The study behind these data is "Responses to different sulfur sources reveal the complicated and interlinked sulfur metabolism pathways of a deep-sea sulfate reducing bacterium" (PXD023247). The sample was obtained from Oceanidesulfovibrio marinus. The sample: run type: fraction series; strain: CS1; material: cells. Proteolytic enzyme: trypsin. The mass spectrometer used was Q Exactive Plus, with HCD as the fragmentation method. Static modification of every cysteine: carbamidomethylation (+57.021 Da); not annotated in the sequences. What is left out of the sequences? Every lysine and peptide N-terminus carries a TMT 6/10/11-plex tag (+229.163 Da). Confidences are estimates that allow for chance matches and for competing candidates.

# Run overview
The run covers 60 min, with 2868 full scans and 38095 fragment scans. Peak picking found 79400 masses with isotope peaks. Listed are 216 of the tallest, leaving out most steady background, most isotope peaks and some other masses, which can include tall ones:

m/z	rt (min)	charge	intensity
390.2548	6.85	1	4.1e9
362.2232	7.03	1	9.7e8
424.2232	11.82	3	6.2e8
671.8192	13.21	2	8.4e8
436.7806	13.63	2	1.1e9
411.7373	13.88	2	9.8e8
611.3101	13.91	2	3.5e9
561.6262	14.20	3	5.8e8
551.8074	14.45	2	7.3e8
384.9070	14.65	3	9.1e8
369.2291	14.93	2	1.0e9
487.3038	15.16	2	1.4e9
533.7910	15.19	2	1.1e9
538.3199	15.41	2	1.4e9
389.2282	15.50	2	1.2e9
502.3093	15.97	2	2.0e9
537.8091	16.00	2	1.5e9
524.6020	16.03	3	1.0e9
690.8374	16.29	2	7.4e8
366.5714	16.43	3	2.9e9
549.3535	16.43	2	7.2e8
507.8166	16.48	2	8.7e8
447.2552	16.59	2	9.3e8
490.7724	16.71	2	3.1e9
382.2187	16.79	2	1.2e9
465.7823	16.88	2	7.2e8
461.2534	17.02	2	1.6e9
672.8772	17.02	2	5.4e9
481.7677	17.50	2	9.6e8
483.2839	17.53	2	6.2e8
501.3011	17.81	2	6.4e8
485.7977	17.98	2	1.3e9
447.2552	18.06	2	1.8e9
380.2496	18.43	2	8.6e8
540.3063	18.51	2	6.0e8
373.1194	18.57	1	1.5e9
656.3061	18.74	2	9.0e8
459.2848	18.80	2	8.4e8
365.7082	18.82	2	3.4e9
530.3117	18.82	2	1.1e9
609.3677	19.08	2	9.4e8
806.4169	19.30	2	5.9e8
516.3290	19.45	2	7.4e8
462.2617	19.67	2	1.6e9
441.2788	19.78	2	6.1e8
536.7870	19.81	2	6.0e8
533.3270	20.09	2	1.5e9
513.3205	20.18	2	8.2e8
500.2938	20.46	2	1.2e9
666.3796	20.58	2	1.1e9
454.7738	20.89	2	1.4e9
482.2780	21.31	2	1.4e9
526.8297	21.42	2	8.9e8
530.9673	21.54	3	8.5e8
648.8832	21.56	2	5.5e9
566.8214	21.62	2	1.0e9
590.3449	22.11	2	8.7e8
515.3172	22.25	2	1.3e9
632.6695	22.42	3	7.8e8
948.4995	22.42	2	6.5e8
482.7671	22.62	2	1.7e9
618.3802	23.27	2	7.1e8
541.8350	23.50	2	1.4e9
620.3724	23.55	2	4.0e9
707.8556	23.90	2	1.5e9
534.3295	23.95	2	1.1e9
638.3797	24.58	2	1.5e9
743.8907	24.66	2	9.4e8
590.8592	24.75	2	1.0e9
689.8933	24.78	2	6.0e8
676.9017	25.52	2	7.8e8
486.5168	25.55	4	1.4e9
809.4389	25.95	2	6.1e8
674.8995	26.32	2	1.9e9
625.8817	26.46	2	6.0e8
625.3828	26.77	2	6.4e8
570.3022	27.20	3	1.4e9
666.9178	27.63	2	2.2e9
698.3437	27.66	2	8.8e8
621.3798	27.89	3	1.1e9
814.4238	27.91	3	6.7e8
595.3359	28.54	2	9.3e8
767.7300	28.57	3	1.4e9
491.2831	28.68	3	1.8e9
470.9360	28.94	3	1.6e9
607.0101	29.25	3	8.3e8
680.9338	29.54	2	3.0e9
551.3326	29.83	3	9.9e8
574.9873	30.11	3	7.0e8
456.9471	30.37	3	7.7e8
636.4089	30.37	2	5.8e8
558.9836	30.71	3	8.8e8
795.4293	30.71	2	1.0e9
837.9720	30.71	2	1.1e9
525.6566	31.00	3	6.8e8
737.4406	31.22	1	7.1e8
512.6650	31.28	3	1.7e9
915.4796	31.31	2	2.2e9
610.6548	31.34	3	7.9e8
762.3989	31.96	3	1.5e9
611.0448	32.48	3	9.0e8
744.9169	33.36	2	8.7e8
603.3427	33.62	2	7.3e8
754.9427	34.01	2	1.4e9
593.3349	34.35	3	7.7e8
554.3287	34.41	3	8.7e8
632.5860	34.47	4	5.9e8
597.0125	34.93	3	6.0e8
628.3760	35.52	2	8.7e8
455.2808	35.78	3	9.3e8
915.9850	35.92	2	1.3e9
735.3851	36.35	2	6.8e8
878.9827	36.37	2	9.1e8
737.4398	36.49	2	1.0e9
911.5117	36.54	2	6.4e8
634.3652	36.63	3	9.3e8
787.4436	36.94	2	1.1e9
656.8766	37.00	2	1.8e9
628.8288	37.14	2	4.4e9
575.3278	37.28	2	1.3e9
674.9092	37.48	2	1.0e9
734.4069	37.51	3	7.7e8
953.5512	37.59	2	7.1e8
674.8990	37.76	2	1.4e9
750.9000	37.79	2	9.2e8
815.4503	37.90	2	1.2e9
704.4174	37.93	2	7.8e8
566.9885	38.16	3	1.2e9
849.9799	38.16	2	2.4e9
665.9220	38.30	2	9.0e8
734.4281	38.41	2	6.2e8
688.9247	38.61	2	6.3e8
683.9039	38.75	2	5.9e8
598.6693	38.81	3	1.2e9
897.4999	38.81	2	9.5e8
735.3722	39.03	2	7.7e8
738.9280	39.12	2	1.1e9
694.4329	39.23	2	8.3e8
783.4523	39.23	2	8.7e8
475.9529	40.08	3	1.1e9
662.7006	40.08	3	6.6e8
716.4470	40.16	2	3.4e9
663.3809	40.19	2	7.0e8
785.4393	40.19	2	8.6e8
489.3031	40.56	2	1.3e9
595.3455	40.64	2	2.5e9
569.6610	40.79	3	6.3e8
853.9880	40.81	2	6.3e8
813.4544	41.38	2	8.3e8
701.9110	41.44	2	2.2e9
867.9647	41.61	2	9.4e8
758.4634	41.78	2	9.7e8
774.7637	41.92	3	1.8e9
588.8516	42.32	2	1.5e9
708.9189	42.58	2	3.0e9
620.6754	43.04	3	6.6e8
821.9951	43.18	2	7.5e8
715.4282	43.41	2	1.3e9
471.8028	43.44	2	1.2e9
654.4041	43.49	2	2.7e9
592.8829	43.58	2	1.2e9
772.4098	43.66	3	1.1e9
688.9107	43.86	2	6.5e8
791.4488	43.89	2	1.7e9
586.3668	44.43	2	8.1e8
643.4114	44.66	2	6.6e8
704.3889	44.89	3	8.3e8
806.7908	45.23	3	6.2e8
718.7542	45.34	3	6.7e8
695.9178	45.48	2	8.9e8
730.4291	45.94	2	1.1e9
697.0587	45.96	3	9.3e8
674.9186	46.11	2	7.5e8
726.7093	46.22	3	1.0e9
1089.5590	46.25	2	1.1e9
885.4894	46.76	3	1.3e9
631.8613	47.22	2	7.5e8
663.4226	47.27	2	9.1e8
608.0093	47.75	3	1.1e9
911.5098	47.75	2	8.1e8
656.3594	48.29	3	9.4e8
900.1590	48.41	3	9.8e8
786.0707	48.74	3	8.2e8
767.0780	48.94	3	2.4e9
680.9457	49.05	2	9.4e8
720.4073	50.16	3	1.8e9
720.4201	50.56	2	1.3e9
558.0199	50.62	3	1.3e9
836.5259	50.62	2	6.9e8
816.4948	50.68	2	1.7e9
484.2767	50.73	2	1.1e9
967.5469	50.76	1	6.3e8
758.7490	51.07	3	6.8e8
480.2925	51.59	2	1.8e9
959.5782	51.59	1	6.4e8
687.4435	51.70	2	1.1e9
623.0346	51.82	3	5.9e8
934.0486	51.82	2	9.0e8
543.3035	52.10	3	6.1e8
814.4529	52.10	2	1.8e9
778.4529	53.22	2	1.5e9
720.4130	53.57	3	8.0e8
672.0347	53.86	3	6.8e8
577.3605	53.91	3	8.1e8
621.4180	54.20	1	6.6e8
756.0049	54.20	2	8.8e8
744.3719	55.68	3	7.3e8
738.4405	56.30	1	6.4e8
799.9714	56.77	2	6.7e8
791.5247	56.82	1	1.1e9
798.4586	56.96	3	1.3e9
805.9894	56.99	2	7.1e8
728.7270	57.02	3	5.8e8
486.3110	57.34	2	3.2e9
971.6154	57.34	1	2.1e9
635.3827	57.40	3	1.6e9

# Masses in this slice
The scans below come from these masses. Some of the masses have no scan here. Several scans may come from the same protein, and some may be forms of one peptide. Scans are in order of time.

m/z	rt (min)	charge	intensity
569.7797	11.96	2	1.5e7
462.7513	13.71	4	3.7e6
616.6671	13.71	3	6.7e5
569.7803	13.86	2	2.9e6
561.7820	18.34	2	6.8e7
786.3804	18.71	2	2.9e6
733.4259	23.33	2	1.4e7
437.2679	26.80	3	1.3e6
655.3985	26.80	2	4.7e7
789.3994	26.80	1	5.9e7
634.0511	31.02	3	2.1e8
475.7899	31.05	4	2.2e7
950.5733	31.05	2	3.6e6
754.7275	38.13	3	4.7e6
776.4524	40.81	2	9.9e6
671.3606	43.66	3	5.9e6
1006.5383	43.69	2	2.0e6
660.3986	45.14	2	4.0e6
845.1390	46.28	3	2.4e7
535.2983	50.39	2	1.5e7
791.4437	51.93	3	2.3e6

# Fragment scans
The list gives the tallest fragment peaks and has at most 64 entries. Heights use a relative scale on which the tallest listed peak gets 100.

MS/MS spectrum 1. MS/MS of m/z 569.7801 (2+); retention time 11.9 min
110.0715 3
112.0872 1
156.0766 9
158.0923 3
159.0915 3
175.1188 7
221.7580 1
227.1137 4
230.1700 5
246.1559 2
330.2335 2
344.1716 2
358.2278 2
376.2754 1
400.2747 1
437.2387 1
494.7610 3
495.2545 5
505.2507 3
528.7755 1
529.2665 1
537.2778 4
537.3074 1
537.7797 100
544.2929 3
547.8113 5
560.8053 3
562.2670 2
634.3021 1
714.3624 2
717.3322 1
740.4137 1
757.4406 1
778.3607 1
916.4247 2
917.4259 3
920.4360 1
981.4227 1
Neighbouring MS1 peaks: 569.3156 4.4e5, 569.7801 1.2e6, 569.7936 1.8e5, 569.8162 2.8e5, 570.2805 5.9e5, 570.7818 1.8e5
Proposed sequence: QM(+15.99)EGSWR (0.90)
Protein: Outer membrane protein assembly factor BamD (DQK91_06850, A0A6P1ZJD9)
Peak labels: p-CH4SO^2 = 537.7797, y1 = 175.1188, whole tag = 230.1700, imm W = 159.0915, y4 = 505.2507, y1-NH3 = 158.0923, b1 = 358.2278, b5-CH4SO = 714.3624, a1 = 330.2335, y2-NH3 = 344.1716, b5 = 778.3607, y6-CH4SO = 717.3322, b3 = 634.3021, imm R-NH3 = 112.0872

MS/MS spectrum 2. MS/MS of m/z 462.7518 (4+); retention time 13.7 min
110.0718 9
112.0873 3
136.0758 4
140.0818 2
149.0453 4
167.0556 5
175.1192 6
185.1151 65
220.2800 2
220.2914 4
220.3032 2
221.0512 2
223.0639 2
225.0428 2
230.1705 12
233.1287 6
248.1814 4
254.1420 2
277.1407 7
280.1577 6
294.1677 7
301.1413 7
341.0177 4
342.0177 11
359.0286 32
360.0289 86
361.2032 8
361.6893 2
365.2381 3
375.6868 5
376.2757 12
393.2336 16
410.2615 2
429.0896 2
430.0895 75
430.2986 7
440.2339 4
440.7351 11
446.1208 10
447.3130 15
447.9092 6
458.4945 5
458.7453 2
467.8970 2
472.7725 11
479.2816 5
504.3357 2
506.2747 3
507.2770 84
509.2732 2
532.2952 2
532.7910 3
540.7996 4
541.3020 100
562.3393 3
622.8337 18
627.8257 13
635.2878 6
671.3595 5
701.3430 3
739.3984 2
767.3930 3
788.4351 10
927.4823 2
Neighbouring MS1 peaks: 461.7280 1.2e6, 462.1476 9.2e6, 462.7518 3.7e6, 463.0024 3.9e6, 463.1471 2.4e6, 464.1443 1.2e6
Proposed sequence: YNPYHRPEDAK (0.99)
Protein: Penicillin-binding protein 1A (DQK91_03505, A0A6P1ZJ69)
Peak labels: y7^2 = 541.3020, b2 = 507.2770, y8^2 = 622.8337, b1 = 393.2336, y2 = 447.3130, whole tag = 230.1705, y1 = 376.2757, y6^2 = 472.7725, y5 = 788.4351, imm H = 110.0718, y7^3 = 361.2032, int HR = 294.1677, y9^3 = 447.9092, p-NH3^4 = 458.4945, a2 = 479.2816, y9^2 = 671.3595, imm Y = 136.0758, y7-NH3^2 = 532.7910, imm R-NH3 = 112.0873, b9^2 = 701.3430, a1 = 365.2381, y3 = 562.3393, b4 = 767.3930, p-NH3^4 iso1 = 458.7453, b9^3 = 467.8970, y7-H2O^2 = 532.2952, a4 = 739.3984

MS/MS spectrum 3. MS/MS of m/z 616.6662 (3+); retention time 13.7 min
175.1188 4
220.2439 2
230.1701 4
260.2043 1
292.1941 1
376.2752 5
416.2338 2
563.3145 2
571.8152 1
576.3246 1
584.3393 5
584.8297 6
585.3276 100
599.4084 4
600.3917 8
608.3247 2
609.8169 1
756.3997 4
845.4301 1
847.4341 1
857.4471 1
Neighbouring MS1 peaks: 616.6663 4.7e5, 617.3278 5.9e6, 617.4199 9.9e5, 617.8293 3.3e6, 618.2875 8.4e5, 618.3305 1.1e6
Proposed sequence: YNPYHRPEDAK (0.60)
Protein: Penicillin-binding protein 1A (DQK91_03505, A0A6P1ZJ69), if the peptide is right
Peak labels: y1 = 376.2752, whole tag = 230.1701, a3 = 576.3246

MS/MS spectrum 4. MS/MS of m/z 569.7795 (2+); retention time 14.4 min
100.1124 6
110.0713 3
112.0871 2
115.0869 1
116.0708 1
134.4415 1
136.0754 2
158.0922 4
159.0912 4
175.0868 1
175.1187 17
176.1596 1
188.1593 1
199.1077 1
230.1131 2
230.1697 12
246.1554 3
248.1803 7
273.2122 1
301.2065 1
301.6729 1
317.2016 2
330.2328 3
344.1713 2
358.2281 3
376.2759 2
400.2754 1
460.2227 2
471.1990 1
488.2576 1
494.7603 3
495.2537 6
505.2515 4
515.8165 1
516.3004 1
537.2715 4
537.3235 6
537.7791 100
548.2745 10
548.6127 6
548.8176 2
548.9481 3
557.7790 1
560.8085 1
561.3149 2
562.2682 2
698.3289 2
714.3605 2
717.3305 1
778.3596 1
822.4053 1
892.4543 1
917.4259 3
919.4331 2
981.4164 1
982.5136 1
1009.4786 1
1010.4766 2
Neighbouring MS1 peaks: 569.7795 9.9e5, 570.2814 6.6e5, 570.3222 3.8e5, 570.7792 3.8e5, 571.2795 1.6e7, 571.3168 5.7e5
The same precursor as scan 1, but 2 min later. Shared peaks include that scan's b1, b5, y1 and y4.
Proposed sequence: QM(+15.99)EGSWR (0.90)
Protein: Outer membrane protein assembly factor BamD (DQK91_06850, A0A6P1ZJD9)
Peak labels: p-CH4SO^2 = 537.7791, y1 = 175.1187, whole tag = 230.1697, y1-NH3 = 158.0922, imm W = 159.0912, y4 = 505.2515, a1 = 330.2328, b1 = 358.2281, imm R-NH3 = 112.0871, y2-NH3 = 344.1713, b5-CH4SO = 714.3605, b5 = 778.3596, y6-CH4SO = 717.3305

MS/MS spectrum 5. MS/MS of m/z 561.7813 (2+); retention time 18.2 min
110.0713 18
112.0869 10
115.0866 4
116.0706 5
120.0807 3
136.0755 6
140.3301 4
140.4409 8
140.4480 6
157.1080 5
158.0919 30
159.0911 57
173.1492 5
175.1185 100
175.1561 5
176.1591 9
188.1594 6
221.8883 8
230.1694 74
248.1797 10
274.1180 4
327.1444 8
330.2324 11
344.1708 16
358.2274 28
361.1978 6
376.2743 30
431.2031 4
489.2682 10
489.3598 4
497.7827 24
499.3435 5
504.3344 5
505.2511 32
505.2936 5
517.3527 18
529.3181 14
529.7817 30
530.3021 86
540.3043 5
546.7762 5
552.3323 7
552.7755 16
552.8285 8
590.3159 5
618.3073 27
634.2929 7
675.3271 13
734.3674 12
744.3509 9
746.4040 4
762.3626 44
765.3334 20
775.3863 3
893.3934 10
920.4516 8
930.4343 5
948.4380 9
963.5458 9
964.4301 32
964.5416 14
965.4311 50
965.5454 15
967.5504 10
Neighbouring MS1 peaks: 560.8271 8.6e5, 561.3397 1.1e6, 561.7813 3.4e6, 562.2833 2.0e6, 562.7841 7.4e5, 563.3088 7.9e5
Relative to scan 4, the neutral mass is about 16.00 Da lighter. Recurring here: that scan's b1, y1 and y4. Shifted by that mass: scan 4's b5 to 762.3626.
Proposed sequence: QMEGSWR (0.99)
Protein: Outer membrane protein assembly factor BamD (DQK91_06850, A0A6P1ZJD9)
Peak labels: y1 = 175.1185, whole tag = 230.1694, imm W = 159.0911, b5 = 762.3626, y4 = 505.2511, y1-NH3 = 158.0919, b1 = 358.2274, b3 = 618.3073, y6 = 765.3334, y2-NH3 = 344.1708, p-H2O^2 = 552.7755, b4 = 675.3271, a5 = 734.3674, a1 = 330.2324, imm R-NH3 = 112.0869, b2 = 489.2682, b6 = 948.4380, b5-H2O = 744.3509, a6 = 920.4516, y5 = 634.2929, y2 = 361.1978, a3 = 590.3159, b6-H2O = 930.4343, y1-H2O = 157.1080, int SW = 274.1180, y3-NH3 = 431.2031

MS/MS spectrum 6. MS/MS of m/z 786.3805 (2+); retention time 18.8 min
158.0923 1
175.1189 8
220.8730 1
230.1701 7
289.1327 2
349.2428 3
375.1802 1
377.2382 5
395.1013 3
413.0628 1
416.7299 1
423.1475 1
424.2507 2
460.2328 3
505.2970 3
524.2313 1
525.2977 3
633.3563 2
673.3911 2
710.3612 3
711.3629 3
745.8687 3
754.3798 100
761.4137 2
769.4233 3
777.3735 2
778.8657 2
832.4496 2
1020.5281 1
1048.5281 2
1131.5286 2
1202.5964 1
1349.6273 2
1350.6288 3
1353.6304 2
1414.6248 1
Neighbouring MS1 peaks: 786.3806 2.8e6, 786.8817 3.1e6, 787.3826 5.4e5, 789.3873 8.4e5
Proposed sequence: FQQQASEM(+15.99)AMR (0.85); or FQQQASEMAM(+15.99)R (0.10)
The site of the modification is ambiguous.
Protein: Outer membrane protein assembly factor BamD (DQK91_06850, A0A6P1ZJD9)
Peak labels under the best match: p-CH4SO^2 = 754.3798, y1 = 175.1189, whole tag = 230.1701, b1 = 377.2382, b2 = 505.2970, y4-CH4SO = 460.2328, a1 = 349.2428, b5 = 832.4496, b4 = 761.4137, b7 = 1048.5281, b3 = 633.3563, p-H2O^2 = 777.3735, y2-NH3 = 289.1327, y1-NH3 = 158.0923, a7 = 1020.5281, y4 = 524.2313, b9-CH4SO = 1202.5964

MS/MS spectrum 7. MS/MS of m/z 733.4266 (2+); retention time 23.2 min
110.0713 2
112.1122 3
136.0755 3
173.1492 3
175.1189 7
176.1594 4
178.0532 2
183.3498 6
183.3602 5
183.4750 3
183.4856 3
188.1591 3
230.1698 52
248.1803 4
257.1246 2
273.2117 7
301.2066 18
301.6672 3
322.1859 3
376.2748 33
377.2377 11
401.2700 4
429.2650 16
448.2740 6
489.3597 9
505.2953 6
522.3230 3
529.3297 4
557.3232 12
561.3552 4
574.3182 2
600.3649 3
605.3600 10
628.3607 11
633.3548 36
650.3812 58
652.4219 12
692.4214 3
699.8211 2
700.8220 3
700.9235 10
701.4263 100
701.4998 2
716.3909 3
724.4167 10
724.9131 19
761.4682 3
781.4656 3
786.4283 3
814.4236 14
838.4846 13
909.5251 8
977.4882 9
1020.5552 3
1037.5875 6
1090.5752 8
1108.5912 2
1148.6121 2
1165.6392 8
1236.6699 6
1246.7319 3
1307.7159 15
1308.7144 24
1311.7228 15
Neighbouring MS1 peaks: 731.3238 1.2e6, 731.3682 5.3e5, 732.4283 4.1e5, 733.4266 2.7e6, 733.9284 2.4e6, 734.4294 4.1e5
Proposed sequence: AQQAGEYIK (0.99)
Protein: Outer membrane protein assembly factor BamD (DQK91_06850, A0A6P1ZJD9)
Peak labels: whole tag = 230.1698, y1 = 376.2748, p-NH3^2 = 724.9131, b1 = 301.2066, b2 = 429.2650, b6 = 814.4236, y5 = 838.4846, b3 = 557.3232, y3 = 652.4219, b4 = 628.3607, p-H2O^2 = 724.4167, b7 = 977.4882, y2 = 489.3597, y6 = 909.5251, y8 = 1165.6392, b8 = 1090.5752, a1 = 273.2117, y7 = 1037.5875, a2 = 401.2700, a3 = 529.3297, a4 = 600.3649, a6 = 786.4283, imm Y = 136.0755, y7-NH3 = 1020.5552, y4 = 781.4656, y8-NH3 = 1148.6121, int QAG = 257.1246, y8-H2O^2 = 574.3182

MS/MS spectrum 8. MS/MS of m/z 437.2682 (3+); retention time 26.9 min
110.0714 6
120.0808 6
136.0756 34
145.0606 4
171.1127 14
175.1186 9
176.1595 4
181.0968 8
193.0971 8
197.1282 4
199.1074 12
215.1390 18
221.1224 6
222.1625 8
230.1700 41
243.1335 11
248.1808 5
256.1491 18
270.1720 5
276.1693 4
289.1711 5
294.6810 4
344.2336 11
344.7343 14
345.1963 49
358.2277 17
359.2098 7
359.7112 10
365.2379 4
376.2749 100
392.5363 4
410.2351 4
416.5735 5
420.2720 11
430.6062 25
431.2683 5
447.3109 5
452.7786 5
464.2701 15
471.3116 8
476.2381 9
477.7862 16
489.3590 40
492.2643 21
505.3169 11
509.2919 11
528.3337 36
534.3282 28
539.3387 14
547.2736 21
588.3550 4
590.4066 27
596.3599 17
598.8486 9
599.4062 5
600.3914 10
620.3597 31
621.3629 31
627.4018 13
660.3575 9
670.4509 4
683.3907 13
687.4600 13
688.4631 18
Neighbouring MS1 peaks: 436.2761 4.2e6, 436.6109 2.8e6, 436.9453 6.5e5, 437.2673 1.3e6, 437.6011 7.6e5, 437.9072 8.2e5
Proposed sequence: QIGVSGYK (0.99)
Protein: Outer membrane protein assembly factor BamD (DQK91_06850, A0A6P1ZJD9)
Peak labels: y1 = 376.2749, whole tag = 230.1700, b3 = 528.3337, imm Y = 136.0756, y3 = 596.3599, b1 = 358.2277, y2 = 539.3387, y4 = 683.3907, b4 = 627.4018, b2 = 471.3116, y2^2 = 270.1720, a4 = 599.4062

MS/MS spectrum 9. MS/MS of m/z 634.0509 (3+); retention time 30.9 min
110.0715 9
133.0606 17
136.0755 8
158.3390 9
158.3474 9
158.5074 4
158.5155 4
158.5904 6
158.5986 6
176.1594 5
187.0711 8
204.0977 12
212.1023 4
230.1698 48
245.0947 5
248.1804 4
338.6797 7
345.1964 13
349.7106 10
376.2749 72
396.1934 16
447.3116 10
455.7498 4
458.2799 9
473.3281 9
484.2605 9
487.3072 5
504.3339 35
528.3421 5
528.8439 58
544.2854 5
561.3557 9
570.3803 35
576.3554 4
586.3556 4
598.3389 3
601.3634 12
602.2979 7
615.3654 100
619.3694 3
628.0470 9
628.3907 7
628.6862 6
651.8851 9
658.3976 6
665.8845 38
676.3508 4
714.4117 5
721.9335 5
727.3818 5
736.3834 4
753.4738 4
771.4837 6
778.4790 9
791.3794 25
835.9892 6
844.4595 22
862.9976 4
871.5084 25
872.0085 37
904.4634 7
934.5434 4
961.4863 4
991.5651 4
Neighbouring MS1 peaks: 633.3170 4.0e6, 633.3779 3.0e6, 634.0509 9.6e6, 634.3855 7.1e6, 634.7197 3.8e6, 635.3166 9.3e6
Proposed sequence: DLGTLDKEPPK (0.99)
Protein: Menaquinol oxidoreductase (DQK91_17355, A0A6P1ZGE3)
Peak labels: y1 = 376.2749, y5^2 = 528.8439, whole tag = 230.1698, b8^2 = 665.8845, y3 = 570.3803, b6 = 844.4595, b1 = 345.1964, b7^2 = 601.3634, y2 = 473.3281, y10^2 = 778.4790, b2 = 458.2799, p-H2O^3 = 628.0470, y9^2 = 721.9335, b9^2 = 714.4117, a3 = 487.3072, y6^2 = 586.3556, b4-H2O = 598.3389
Probably mixed in: EVISIYGPDHNAK, charge 3, m/z 634.36; its peaks: y2 = 447.3116, y3 = 561.3557, b4 = 658.3976, b5 = 771.4837, b6 = 934.5434, b7 = 991.5651

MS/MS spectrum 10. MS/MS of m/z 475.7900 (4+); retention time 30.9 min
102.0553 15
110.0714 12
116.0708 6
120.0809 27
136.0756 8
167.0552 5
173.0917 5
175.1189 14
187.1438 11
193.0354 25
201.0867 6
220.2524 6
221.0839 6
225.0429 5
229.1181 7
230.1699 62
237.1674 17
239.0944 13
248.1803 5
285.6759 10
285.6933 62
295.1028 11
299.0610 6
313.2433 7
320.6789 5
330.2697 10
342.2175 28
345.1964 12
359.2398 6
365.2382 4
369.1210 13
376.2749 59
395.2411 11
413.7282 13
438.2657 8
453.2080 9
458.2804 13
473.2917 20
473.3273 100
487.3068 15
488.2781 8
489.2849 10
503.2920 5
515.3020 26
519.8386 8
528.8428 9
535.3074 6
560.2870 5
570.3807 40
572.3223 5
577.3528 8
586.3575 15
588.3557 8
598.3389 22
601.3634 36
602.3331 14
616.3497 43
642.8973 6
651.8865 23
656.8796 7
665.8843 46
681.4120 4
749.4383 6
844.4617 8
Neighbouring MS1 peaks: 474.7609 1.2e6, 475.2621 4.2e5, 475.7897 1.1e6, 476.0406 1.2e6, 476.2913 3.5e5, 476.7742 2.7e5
Same neutral mass as scan 9, at another charge and at about the same time. The peaks in common include scan 9's b6, b7^2, b8^2, y1, y2, y3, y5^2 and y6^2.
Proposed sequence: DLGTLDKEPPK (0.99)
Protein: Menaquinol oxidoreductase (DQK91_17355, A0A6P1ZGE3)
Peak labels: y2 = 473.3273, y3^2 = 285.6933, whole tag = 230.1699, y1 = 376.2749, b8^2 = 665.8843, b4 = 616.3497, y3 = 570.3807, b7^2 = 601.3634, b3 = 515.3020, b4-H2O = 598.3389, int DK = 473.2917, y2^2 = 237.1674, a3 = 487.3068, y6^2 = 586.3575, imm E = 102.0553, int DKE = 602.3331, b2 = 458.2804, b1 = 345.1964, y5^2 = 528.8428, y6-H2O^2 = 577.3528, b6 = 844.4617, y5-H2O^2 = 519.8386, a4 = 588.3557, int LD = 229.1181, b8-H2O^2 = 656.8796, y7^2 = 642.8973, y4-H2O = 681.4120

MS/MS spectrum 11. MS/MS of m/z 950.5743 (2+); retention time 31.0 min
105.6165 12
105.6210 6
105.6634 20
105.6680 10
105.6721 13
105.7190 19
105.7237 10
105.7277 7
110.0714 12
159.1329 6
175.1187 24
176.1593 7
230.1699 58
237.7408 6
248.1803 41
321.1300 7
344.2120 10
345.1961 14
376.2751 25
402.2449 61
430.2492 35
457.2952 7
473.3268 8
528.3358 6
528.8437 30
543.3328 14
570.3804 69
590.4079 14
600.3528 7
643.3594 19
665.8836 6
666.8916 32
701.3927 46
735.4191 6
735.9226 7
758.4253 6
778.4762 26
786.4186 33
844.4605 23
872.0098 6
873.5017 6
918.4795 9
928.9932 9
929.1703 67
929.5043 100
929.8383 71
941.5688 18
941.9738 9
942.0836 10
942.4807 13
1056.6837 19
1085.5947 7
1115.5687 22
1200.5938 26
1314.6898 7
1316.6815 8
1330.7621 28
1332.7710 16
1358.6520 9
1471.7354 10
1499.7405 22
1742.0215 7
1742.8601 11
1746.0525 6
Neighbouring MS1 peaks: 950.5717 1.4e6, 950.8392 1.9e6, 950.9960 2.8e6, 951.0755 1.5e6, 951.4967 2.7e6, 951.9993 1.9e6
The same neutral mass as scan 10, at another charge and at about the same time. Recurring here: that scan's b1, b6, b8^2, y1, y2, y3 and y5^2.
Proposed sequence: DLGTLDKEPPK (0.99)
Protein: Menaquinol oxidoreductase (DQK91_17355, A0A6P1ZGE3)
Peak labels: y3 = 570.3804, whole tag = 230.1699, y5^2 = 528.8437, b8 = 1330.7621, y10^2 = 778.4762, y1 = 376.2751, b6 = 844.4605, y5 = 1056.6837, p-H2O^2 = 941.5688, b1 = 345.1961, y2 = 473.3268, b8^2 = 665.8836

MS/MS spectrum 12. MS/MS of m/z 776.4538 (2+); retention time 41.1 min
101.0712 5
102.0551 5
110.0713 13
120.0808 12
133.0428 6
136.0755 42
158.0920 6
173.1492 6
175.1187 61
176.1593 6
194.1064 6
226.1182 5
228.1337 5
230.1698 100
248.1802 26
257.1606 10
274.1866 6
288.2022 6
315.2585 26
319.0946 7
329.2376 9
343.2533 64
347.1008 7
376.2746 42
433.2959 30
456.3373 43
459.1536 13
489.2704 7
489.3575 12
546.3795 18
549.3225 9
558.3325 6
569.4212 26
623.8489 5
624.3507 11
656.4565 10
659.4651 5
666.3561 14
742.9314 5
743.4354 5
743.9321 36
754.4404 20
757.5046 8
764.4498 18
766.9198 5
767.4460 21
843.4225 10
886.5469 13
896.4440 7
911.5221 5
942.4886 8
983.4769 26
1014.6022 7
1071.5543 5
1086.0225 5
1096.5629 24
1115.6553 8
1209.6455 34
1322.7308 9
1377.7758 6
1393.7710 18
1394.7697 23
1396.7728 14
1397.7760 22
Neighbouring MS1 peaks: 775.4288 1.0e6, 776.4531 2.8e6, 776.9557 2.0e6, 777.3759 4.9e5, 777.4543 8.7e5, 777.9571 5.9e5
Proposed sequence: LLLSTEQTYVR (0.99)
Protein: Penicillin-binding protein 1A (DQK91_03505, A0A6P1ZJ69)
Peak labels: whole tag = 230.1698, b1 = 343.2533, y1 = 175.1187, b2 = 456.3373, imm Y = 136.0755, y10 = 1209.6455, a1 = 315.2585, b3 = 569.4212, y8 = 983.4769, y9 = 1096.5629, p-H2O^2 = 767.4460, y5 = 666.3561, b6 = 886.5469, b4 = 656.4565, y2-NH3 = 257.1606, b5 = 757.5046, b8 = 1115.6553, y7 = 896.4440, b7 = 1014.6022, y1-NH3 = 158.0920, b10 = 1377.7758, y2 = 274.1866, imm Q = 101.0712, imm E = 102.0551

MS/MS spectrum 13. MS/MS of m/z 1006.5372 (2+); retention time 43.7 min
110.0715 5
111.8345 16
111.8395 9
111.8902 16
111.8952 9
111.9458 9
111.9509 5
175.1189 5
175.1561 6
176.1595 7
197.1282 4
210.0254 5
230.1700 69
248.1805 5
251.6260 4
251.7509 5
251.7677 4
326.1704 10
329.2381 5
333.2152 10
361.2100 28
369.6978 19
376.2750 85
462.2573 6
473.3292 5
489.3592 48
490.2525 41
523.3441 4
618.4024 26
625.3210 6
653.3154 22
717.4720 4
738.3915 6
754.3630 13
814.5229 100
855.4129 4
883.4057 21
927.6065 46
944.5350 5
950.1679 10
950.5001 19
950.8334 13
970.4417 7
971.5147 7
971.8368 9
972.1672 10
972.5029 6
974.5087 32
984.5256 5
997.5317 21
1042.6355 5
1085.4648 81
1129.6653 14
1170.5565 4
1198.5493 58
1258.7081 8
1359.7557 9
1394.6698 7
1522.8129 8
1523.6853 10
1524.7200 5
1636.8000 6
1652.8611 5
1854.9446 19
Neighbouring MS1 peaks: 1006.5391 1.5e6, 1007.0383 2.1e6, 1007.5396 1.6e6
Proposed sequence: MEYTESDIPVEIK (0.99)
Protein: Uncharacterized protein (DQK91_11690, A0A6P1ZI58)
Peak labels: y5 = 814.5229, y1 = 376.2750, b7 = 1085.4648, whole tag = 230.1700, b8 = 1198.5493, y2 = 489.3592, y6 = 927.6065, b2 = 490.2525, b1 = 361.2100, y3 = 618.4024, b3 = 653.3154, p-H2O^2 = 997.5317, b5 = 883.4057, y8 = 1129.6653, b4 = 754.3630, int DIP = 326.1704, a1 = 333.2152, y10 = 1359.7557, y11 = 1522.8129, y9 = 1258.7081, b10 = 1394.6698, b6 = 970.4417, b12 = 1636.8000, a3 = 625.3210, a2 = 462.2573, y7 = 1042.6355, int PV = 197.1282, a8 = 1170.5565, y4 = 717.4720, a5 = 855.4129

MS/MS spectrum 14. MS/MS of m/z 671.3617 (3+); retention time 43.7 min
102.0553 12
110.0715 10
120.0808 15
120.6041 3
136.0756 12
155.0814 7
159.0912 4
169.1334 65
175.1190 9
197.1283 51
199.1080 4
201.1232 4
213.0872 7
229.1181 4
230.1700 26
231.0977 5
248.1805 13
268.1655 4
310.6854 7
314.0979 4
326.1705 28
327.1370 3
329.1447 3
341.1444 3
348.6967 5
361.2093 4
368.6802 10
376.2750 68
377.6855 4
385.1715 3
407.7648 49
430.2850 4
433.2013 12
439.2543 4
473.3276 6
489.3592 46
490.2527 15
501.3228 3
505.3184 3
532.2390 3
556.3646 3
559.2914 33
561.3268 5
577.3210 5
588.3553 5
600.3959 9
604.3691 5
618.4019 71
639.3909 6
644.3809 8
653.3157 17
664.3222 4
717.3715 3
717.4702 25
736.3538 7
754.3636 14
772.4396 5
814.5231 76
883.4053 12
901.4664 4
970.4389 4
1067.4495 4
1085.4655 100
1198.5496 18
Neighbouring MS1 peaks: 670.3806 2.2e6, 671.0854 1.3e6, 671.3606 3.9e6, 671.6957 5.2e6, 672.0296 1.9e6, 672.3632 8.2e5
Same neutral mass as scan 13, in a different charge state and at about the same time. Shared peaks include scan 13's b6, b7, b8, y1, y2, y3, y4 and y5.
Proposed sequence: MEYTESDIPVEIK (0.99)
Protein: Uncharacterized protein (DQK91_11690, A0A6P1ZI58)
Peak labels: b7 = 1085.4655, y5 = 814.5231, y3 = 618.4019, y1 = 376.2750, int PV-CO = 169.1334, int PV = 197.1283, y5^2 = 407.7648, y2 = 489.3592, int DIP = 326.1705, whole tag = 230.1700, y4 = 717.4702, b8 = 1198.5496, b3 = 653.3157, b2 = 490.2527, b4 = 754.3636, b5 = 883.4053, imm E = 102.0553, imm Y = 136.0756, y3-H2O = 600.3959, b4-H2O = 736.3538, int TE-H2O = 213.0872, int TE = 231.0977, b7-H2O = 1067.4495, int IPVE = 439.2543, int DI = 229.1181, b1 = 361.2093, int DI-CO = 201.1232, b6 = 970.4389

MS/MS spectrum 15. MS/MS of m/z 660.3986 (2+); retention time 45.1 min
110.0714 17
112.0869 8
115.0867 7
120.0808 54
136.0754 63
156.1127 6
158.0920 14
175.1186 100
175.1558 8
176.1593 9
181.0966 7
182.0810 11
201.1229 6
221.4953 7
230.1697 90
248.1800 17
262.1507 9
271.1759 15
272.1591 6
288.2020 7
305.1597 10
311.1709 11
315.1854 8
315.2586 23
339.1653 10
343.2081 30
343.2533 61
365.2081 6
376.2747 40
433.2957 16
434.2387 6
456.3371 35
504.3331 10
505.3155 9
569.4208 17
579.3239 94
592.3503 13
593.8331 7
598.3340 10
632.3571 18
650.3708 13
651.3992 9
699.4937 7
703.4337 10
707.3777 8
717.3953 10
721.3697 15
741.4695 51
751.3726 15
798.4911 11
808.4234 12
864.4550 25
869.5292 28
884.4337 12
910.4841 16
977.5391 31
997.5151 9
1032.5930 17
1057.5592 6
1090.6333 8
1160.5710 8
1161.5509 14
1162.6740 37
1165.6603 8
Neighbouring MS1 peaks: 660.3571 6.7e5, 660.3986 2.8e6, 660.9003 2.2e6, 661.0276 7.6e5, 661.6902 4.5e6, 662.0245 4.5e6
Proposed sequence: LILGDGAYLR (0.99)
Protein: Uncharacterized protein (DQK91_11690, A0A6P1ZI58)
Peak labels: y1 = 175.1186, y5 = 579.3239, whole tag = 230.1697, imm Y = 136.0754, b1 = 343.2533, b5 = 741.4695, b2 = 456.3371, y9 = 977.5391, b7 = 869.5292, y8 = 864.4550, a1 = 315.2586, b8 = 1032.5930, b3 = 569.4208, y2-NH3 = 271.1759, y7 = 751.3726, y1-NH3 = 158.0920, b6 = 798.4911, y6-NH3^2 = 339.1653, imm R-NH3 = 112.0869, y2 = 288.2020, y3-NH3 = 434.2387

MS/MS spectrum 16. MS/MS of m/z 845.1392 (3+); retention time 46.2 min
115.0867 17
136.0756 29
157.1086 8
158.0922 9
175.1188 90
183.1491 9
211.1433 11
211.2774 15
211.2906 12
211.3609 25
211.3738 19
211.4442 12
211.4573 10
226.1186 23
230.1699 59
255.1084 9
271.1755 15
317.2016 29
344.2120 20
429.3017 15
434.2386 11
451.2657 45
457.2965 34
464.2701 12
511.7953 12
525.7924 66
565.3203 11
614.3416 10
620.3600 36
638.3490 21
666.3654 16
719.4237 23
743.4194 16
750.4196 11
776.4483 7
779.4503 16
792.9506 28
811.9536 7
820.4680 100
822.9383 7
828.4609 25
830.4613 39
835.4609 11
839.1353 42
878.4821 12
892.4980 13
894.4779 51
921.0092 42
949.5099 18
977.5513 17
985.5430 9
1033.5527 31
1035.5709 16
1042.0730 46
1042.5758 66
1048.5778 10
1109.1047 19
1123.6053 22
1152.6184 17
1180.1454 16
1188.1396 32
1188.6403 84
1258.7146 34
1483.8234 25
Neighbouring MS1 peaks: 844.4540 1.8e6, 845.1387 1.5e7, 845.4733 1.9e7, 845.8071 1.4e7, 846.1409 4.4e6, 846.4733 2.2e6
Proposed sequence: SFTTIDRPQPLVAQGIEYLR (0.99)
Protein: Outer membrane protein assembly factor BamD (DQK91_06850, A0A6P1ZJD9)
Peak labels: y14^2 = 820.4680, y1 = 175.1188, b17^2 iso1 = 1042.5758, b7^2 = 525.7924, whole tag = 230.1699, b6 = 894.4779, b17^2 = 1042.0730, y3 = 451.2657, p-H2O^3 = 839.1353, b15^2 = 921.0092, y11 = 1258.7146, b7-NH3 = 1033.5527, b1 = 317.2016, imm Y = 136.0756, b12^2 = 792.9506, y13 = 1483.8234, int PQ = 226.1186, b18^2 = 1123.6053, b9^2 = 638.3490, y19^2 = 1109.1047, y8 = 949.5099, b16^2 = 977.5513, b4 = 666.3654, y18^2 = 1035.5709, b19^2 = 1180.1454, b11^2 = 743.4194, b5 = 779.4503, y2-NH3 = 271.1755, b14^2 = 892.4980, b2 = 464.2701, b3 = 565.3203, int PL = 211.1433, y3-NH3 = 434.2386, y6 = 750.4196, y9 = 1048.5778, y1-NH3 = 158.0922, int PL-CO = 183.1491, y1-H2O = 157.1086, y14-NH3^2 = 811.9536

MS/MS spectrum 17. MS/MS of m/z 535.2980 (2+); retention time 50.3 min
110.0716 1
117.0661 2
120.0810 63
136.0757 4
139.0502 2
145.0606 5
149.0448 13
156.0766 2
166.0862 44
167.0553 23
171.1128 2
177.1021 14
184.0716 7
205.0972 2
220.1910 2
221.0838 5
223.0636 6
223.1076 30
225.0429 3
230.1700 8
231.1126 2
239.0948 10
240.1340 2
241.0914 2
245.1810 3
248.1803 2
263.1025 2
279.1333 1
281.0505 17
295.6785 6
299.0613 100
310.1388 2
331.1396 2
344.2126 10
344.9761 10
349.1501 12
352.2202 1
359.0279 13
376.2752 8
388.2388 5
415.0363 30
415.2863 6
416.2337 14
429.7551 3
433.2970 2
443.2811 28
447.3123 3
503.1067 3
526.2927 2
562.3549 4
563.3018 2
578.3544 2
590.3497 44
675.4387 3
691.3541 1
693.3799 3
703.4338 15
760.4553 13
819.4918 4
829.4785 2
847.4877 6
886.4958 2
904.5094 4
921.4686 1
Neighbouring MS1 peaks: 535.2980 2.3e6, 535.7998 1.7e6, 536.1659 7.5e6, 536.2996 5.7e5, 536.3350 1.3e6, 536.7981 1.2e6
Proposed sequence: NVFLGSGF (0.99)
Protein: Uncharacterized protein (DQK91_11690, A0A6P1ZI58)
Peak labels: imm F = 120.0810, y1 = 166.0862, b3 = 590.3497, y2 = 223.1076, b2 = 443.2811, b4 = 703.4338, b5 = 760.4553, y4-H2O = 349.1501, b1 = 344.2126, whole tag = 230.1700, b6 = 847.4877, a2 = 415.2863, int GS = 145.0606, a3 = 562.3549, a6 = 819.4918, b7 = 904.5094, a4 = 675.4387, y3 = 310.1388, b7-H2O = 886.4958, int LG = 171.1128, y2-H2O = 205.0972, p-H2O^2 = 526.2927, b6-H2O = 829.4785, int GS-CO = 117.0661

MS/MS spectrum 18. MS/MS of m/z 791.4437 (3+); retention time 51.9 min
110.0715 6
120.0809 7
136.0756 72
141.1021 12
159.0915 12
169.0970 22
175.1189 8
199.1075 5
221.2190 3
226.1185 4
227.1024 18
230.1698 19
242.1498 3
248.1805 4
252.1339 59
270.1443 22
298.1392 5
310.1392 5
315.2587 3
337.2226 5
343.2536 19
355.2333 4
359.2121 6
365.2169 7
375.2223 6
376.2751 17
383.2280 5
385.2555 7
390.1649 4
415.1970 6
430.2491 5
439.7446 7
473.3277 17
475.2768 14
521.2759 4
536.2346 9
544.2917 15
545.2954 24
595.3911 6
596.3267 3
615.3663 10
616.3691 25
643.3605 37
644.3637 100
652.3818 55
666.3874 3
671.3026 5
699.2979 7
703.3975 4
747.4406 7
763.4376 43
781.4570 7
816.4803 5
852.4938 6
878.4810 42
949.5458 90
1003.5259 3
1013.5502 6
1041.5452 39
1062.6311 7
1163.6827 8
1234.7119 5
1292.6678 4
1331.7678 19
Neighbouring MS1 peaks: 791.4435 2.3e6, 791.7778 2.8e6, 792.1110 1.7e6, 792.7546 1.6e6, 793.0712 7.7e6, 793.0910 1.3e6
Proposed sequence: LPPDPEYPATLPAEGPLPLR (0.99)
Protein: Penicillin-binding protein 1A (DQK91_03505, A0A6P1ZJ69)
Peak labels: y9 = 949.5458, imm Y = 136.0756, int PAT-H2O = 252.1339, b4 = 652.3818, b6 = 878.4810, b7 = 1041.5452, int PA = 169.0970, int PAT = 270.1443, b1 = 343.2536, whole tag = 230.1698, y13 = 1331.7678, int PE = 227.1024, y9^2 = 475.2768, int PA-CO = 141.1021, int PPDPE = 536.2346, y11 = 1163.6827, y1 = 175.1189, y7 = 781.4570, int PPDPEY = 699.2979, int GPLP = 365.2169, y10 = 1062.6311, y3 = 385.2555, a7 = 1013.5502, y8 = 852.4938, y5 = 595.3911, int PPD = 310.1392, int PE-CO = 199.1075, y12 = 1234.7119, int PATL = 383.2280, int PAE = 298.1392, int PEY = 390.1649, b10-H2O = 1292.6678, a1 = 315.2587, y13^2 = 666.3874

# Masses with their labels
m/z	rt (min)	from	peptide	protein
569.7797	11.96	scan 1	QM(+15.99)EGSWR	Outer membrane protein assembly factor BamD (A0A6P1ZJD9)
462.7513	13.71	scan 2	YNPYHRPEDAK	Penicillin-binding protein 1A (A0A6P1ZJ69)
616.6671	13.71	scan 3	YNPYHRPEDAK (uncertain)	Penicillin-binding protein 1A (A0A6P1ZJ69), if the peptide is right
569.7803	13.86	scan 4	QM(+15.99)EGSWR	Outer membrane protein assembly factor BamD (A0A6P1ZJD9)
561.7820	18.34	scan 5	QMEGSWR	Outer membrane protein assembly factor BamD (A0A6P1ZJD9)
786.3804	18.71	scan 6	FQQQASEM(+15.99)AMR (site uncertain)	Outer membrane protein assembly factor BamD (A0A6P1ZJD9)
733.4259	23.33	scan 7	AQQAGEYIK	Outer membrane protein assembly factor BamD (A0A6P1ZJD9)
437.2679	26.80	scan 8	QIGVSGYK	Outer membrane protein assembly factor BamD (A0A6P1ZJD9)
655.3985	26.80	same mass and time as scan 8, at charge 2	QIGVSGYK	Outer membrane protein assembly factor BamD (A0A6P1ZJD9)
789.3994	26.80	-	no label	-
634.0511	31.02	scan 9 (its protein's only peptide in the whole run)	DLGTLDKEPPK	Menaquinol oxidoreductase (A0A6P1ZGE3) (rests on one peptide)
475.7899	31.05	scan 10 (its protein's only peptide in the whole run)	DLGTLDKEPPK	Menaquinol oxidoreductase (A0A6P1ZGE3) (rests on one peptide)
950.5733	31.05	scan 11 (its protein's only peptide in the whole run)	DLGTLDKEPPK	Menaquinol oxidoreductase (A0A6P1ZGE3) (rests on one peptide)
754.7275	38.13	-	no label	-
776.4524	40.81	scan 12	LLLSTEQTYVR	Penicillin-binding protein 1A (A0A6P1ZJ69)
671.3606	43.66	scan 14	MEYTESDIPVEIK	Uncharacterized protein (A0A6P1ZI58)
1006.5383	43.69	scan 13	MEYTESDIPVEIK	Uncharacterized protein (A0A6P1ZI58)
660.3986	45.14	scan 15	LILGDGAYLR	Uncharacterized protein (A0A6P1ZI58)
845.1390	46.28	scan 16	SFTTIDRPQPLVAQGIEYLR	Outer membrane protein assembly factor BamD (A0A6P1ZJD9)
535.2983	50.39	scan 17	NVFLGSGF	Uncharacterized protein (A0A6P1ZI58)
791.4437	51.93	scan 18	LPPDPEYPATLPAEGPLPLR	Penicillin-binding protein 1A (A0A6P1ZJ69)

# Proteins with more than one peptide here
- Scans 1, 4, 5, 6, 7, 8 and 16: 5 peptides of Outer membrane protein assembly factor BamD (DQK91_06850, A0A6P1ZJD9). These scans cover residues 115-142, 154-162 and 220-237 of its 243 residues.
- Scans 2, 12 and 18: 3 peptides of Penicillin-binding protein 1A (DQK91_03505, A0A6P1ZJ69). These scans cover residues 138-148, 218-228 and 461-480 of its 831 residues. Scan 3 may belong here too.
- Scans 13, 14, 15 and 17: 3 peptides of Uncharacterized protein (DQK91_11690, A0A6P1ZI58). These scans cover residues 17-29, 34-43 and 52-59 of its 95 residues.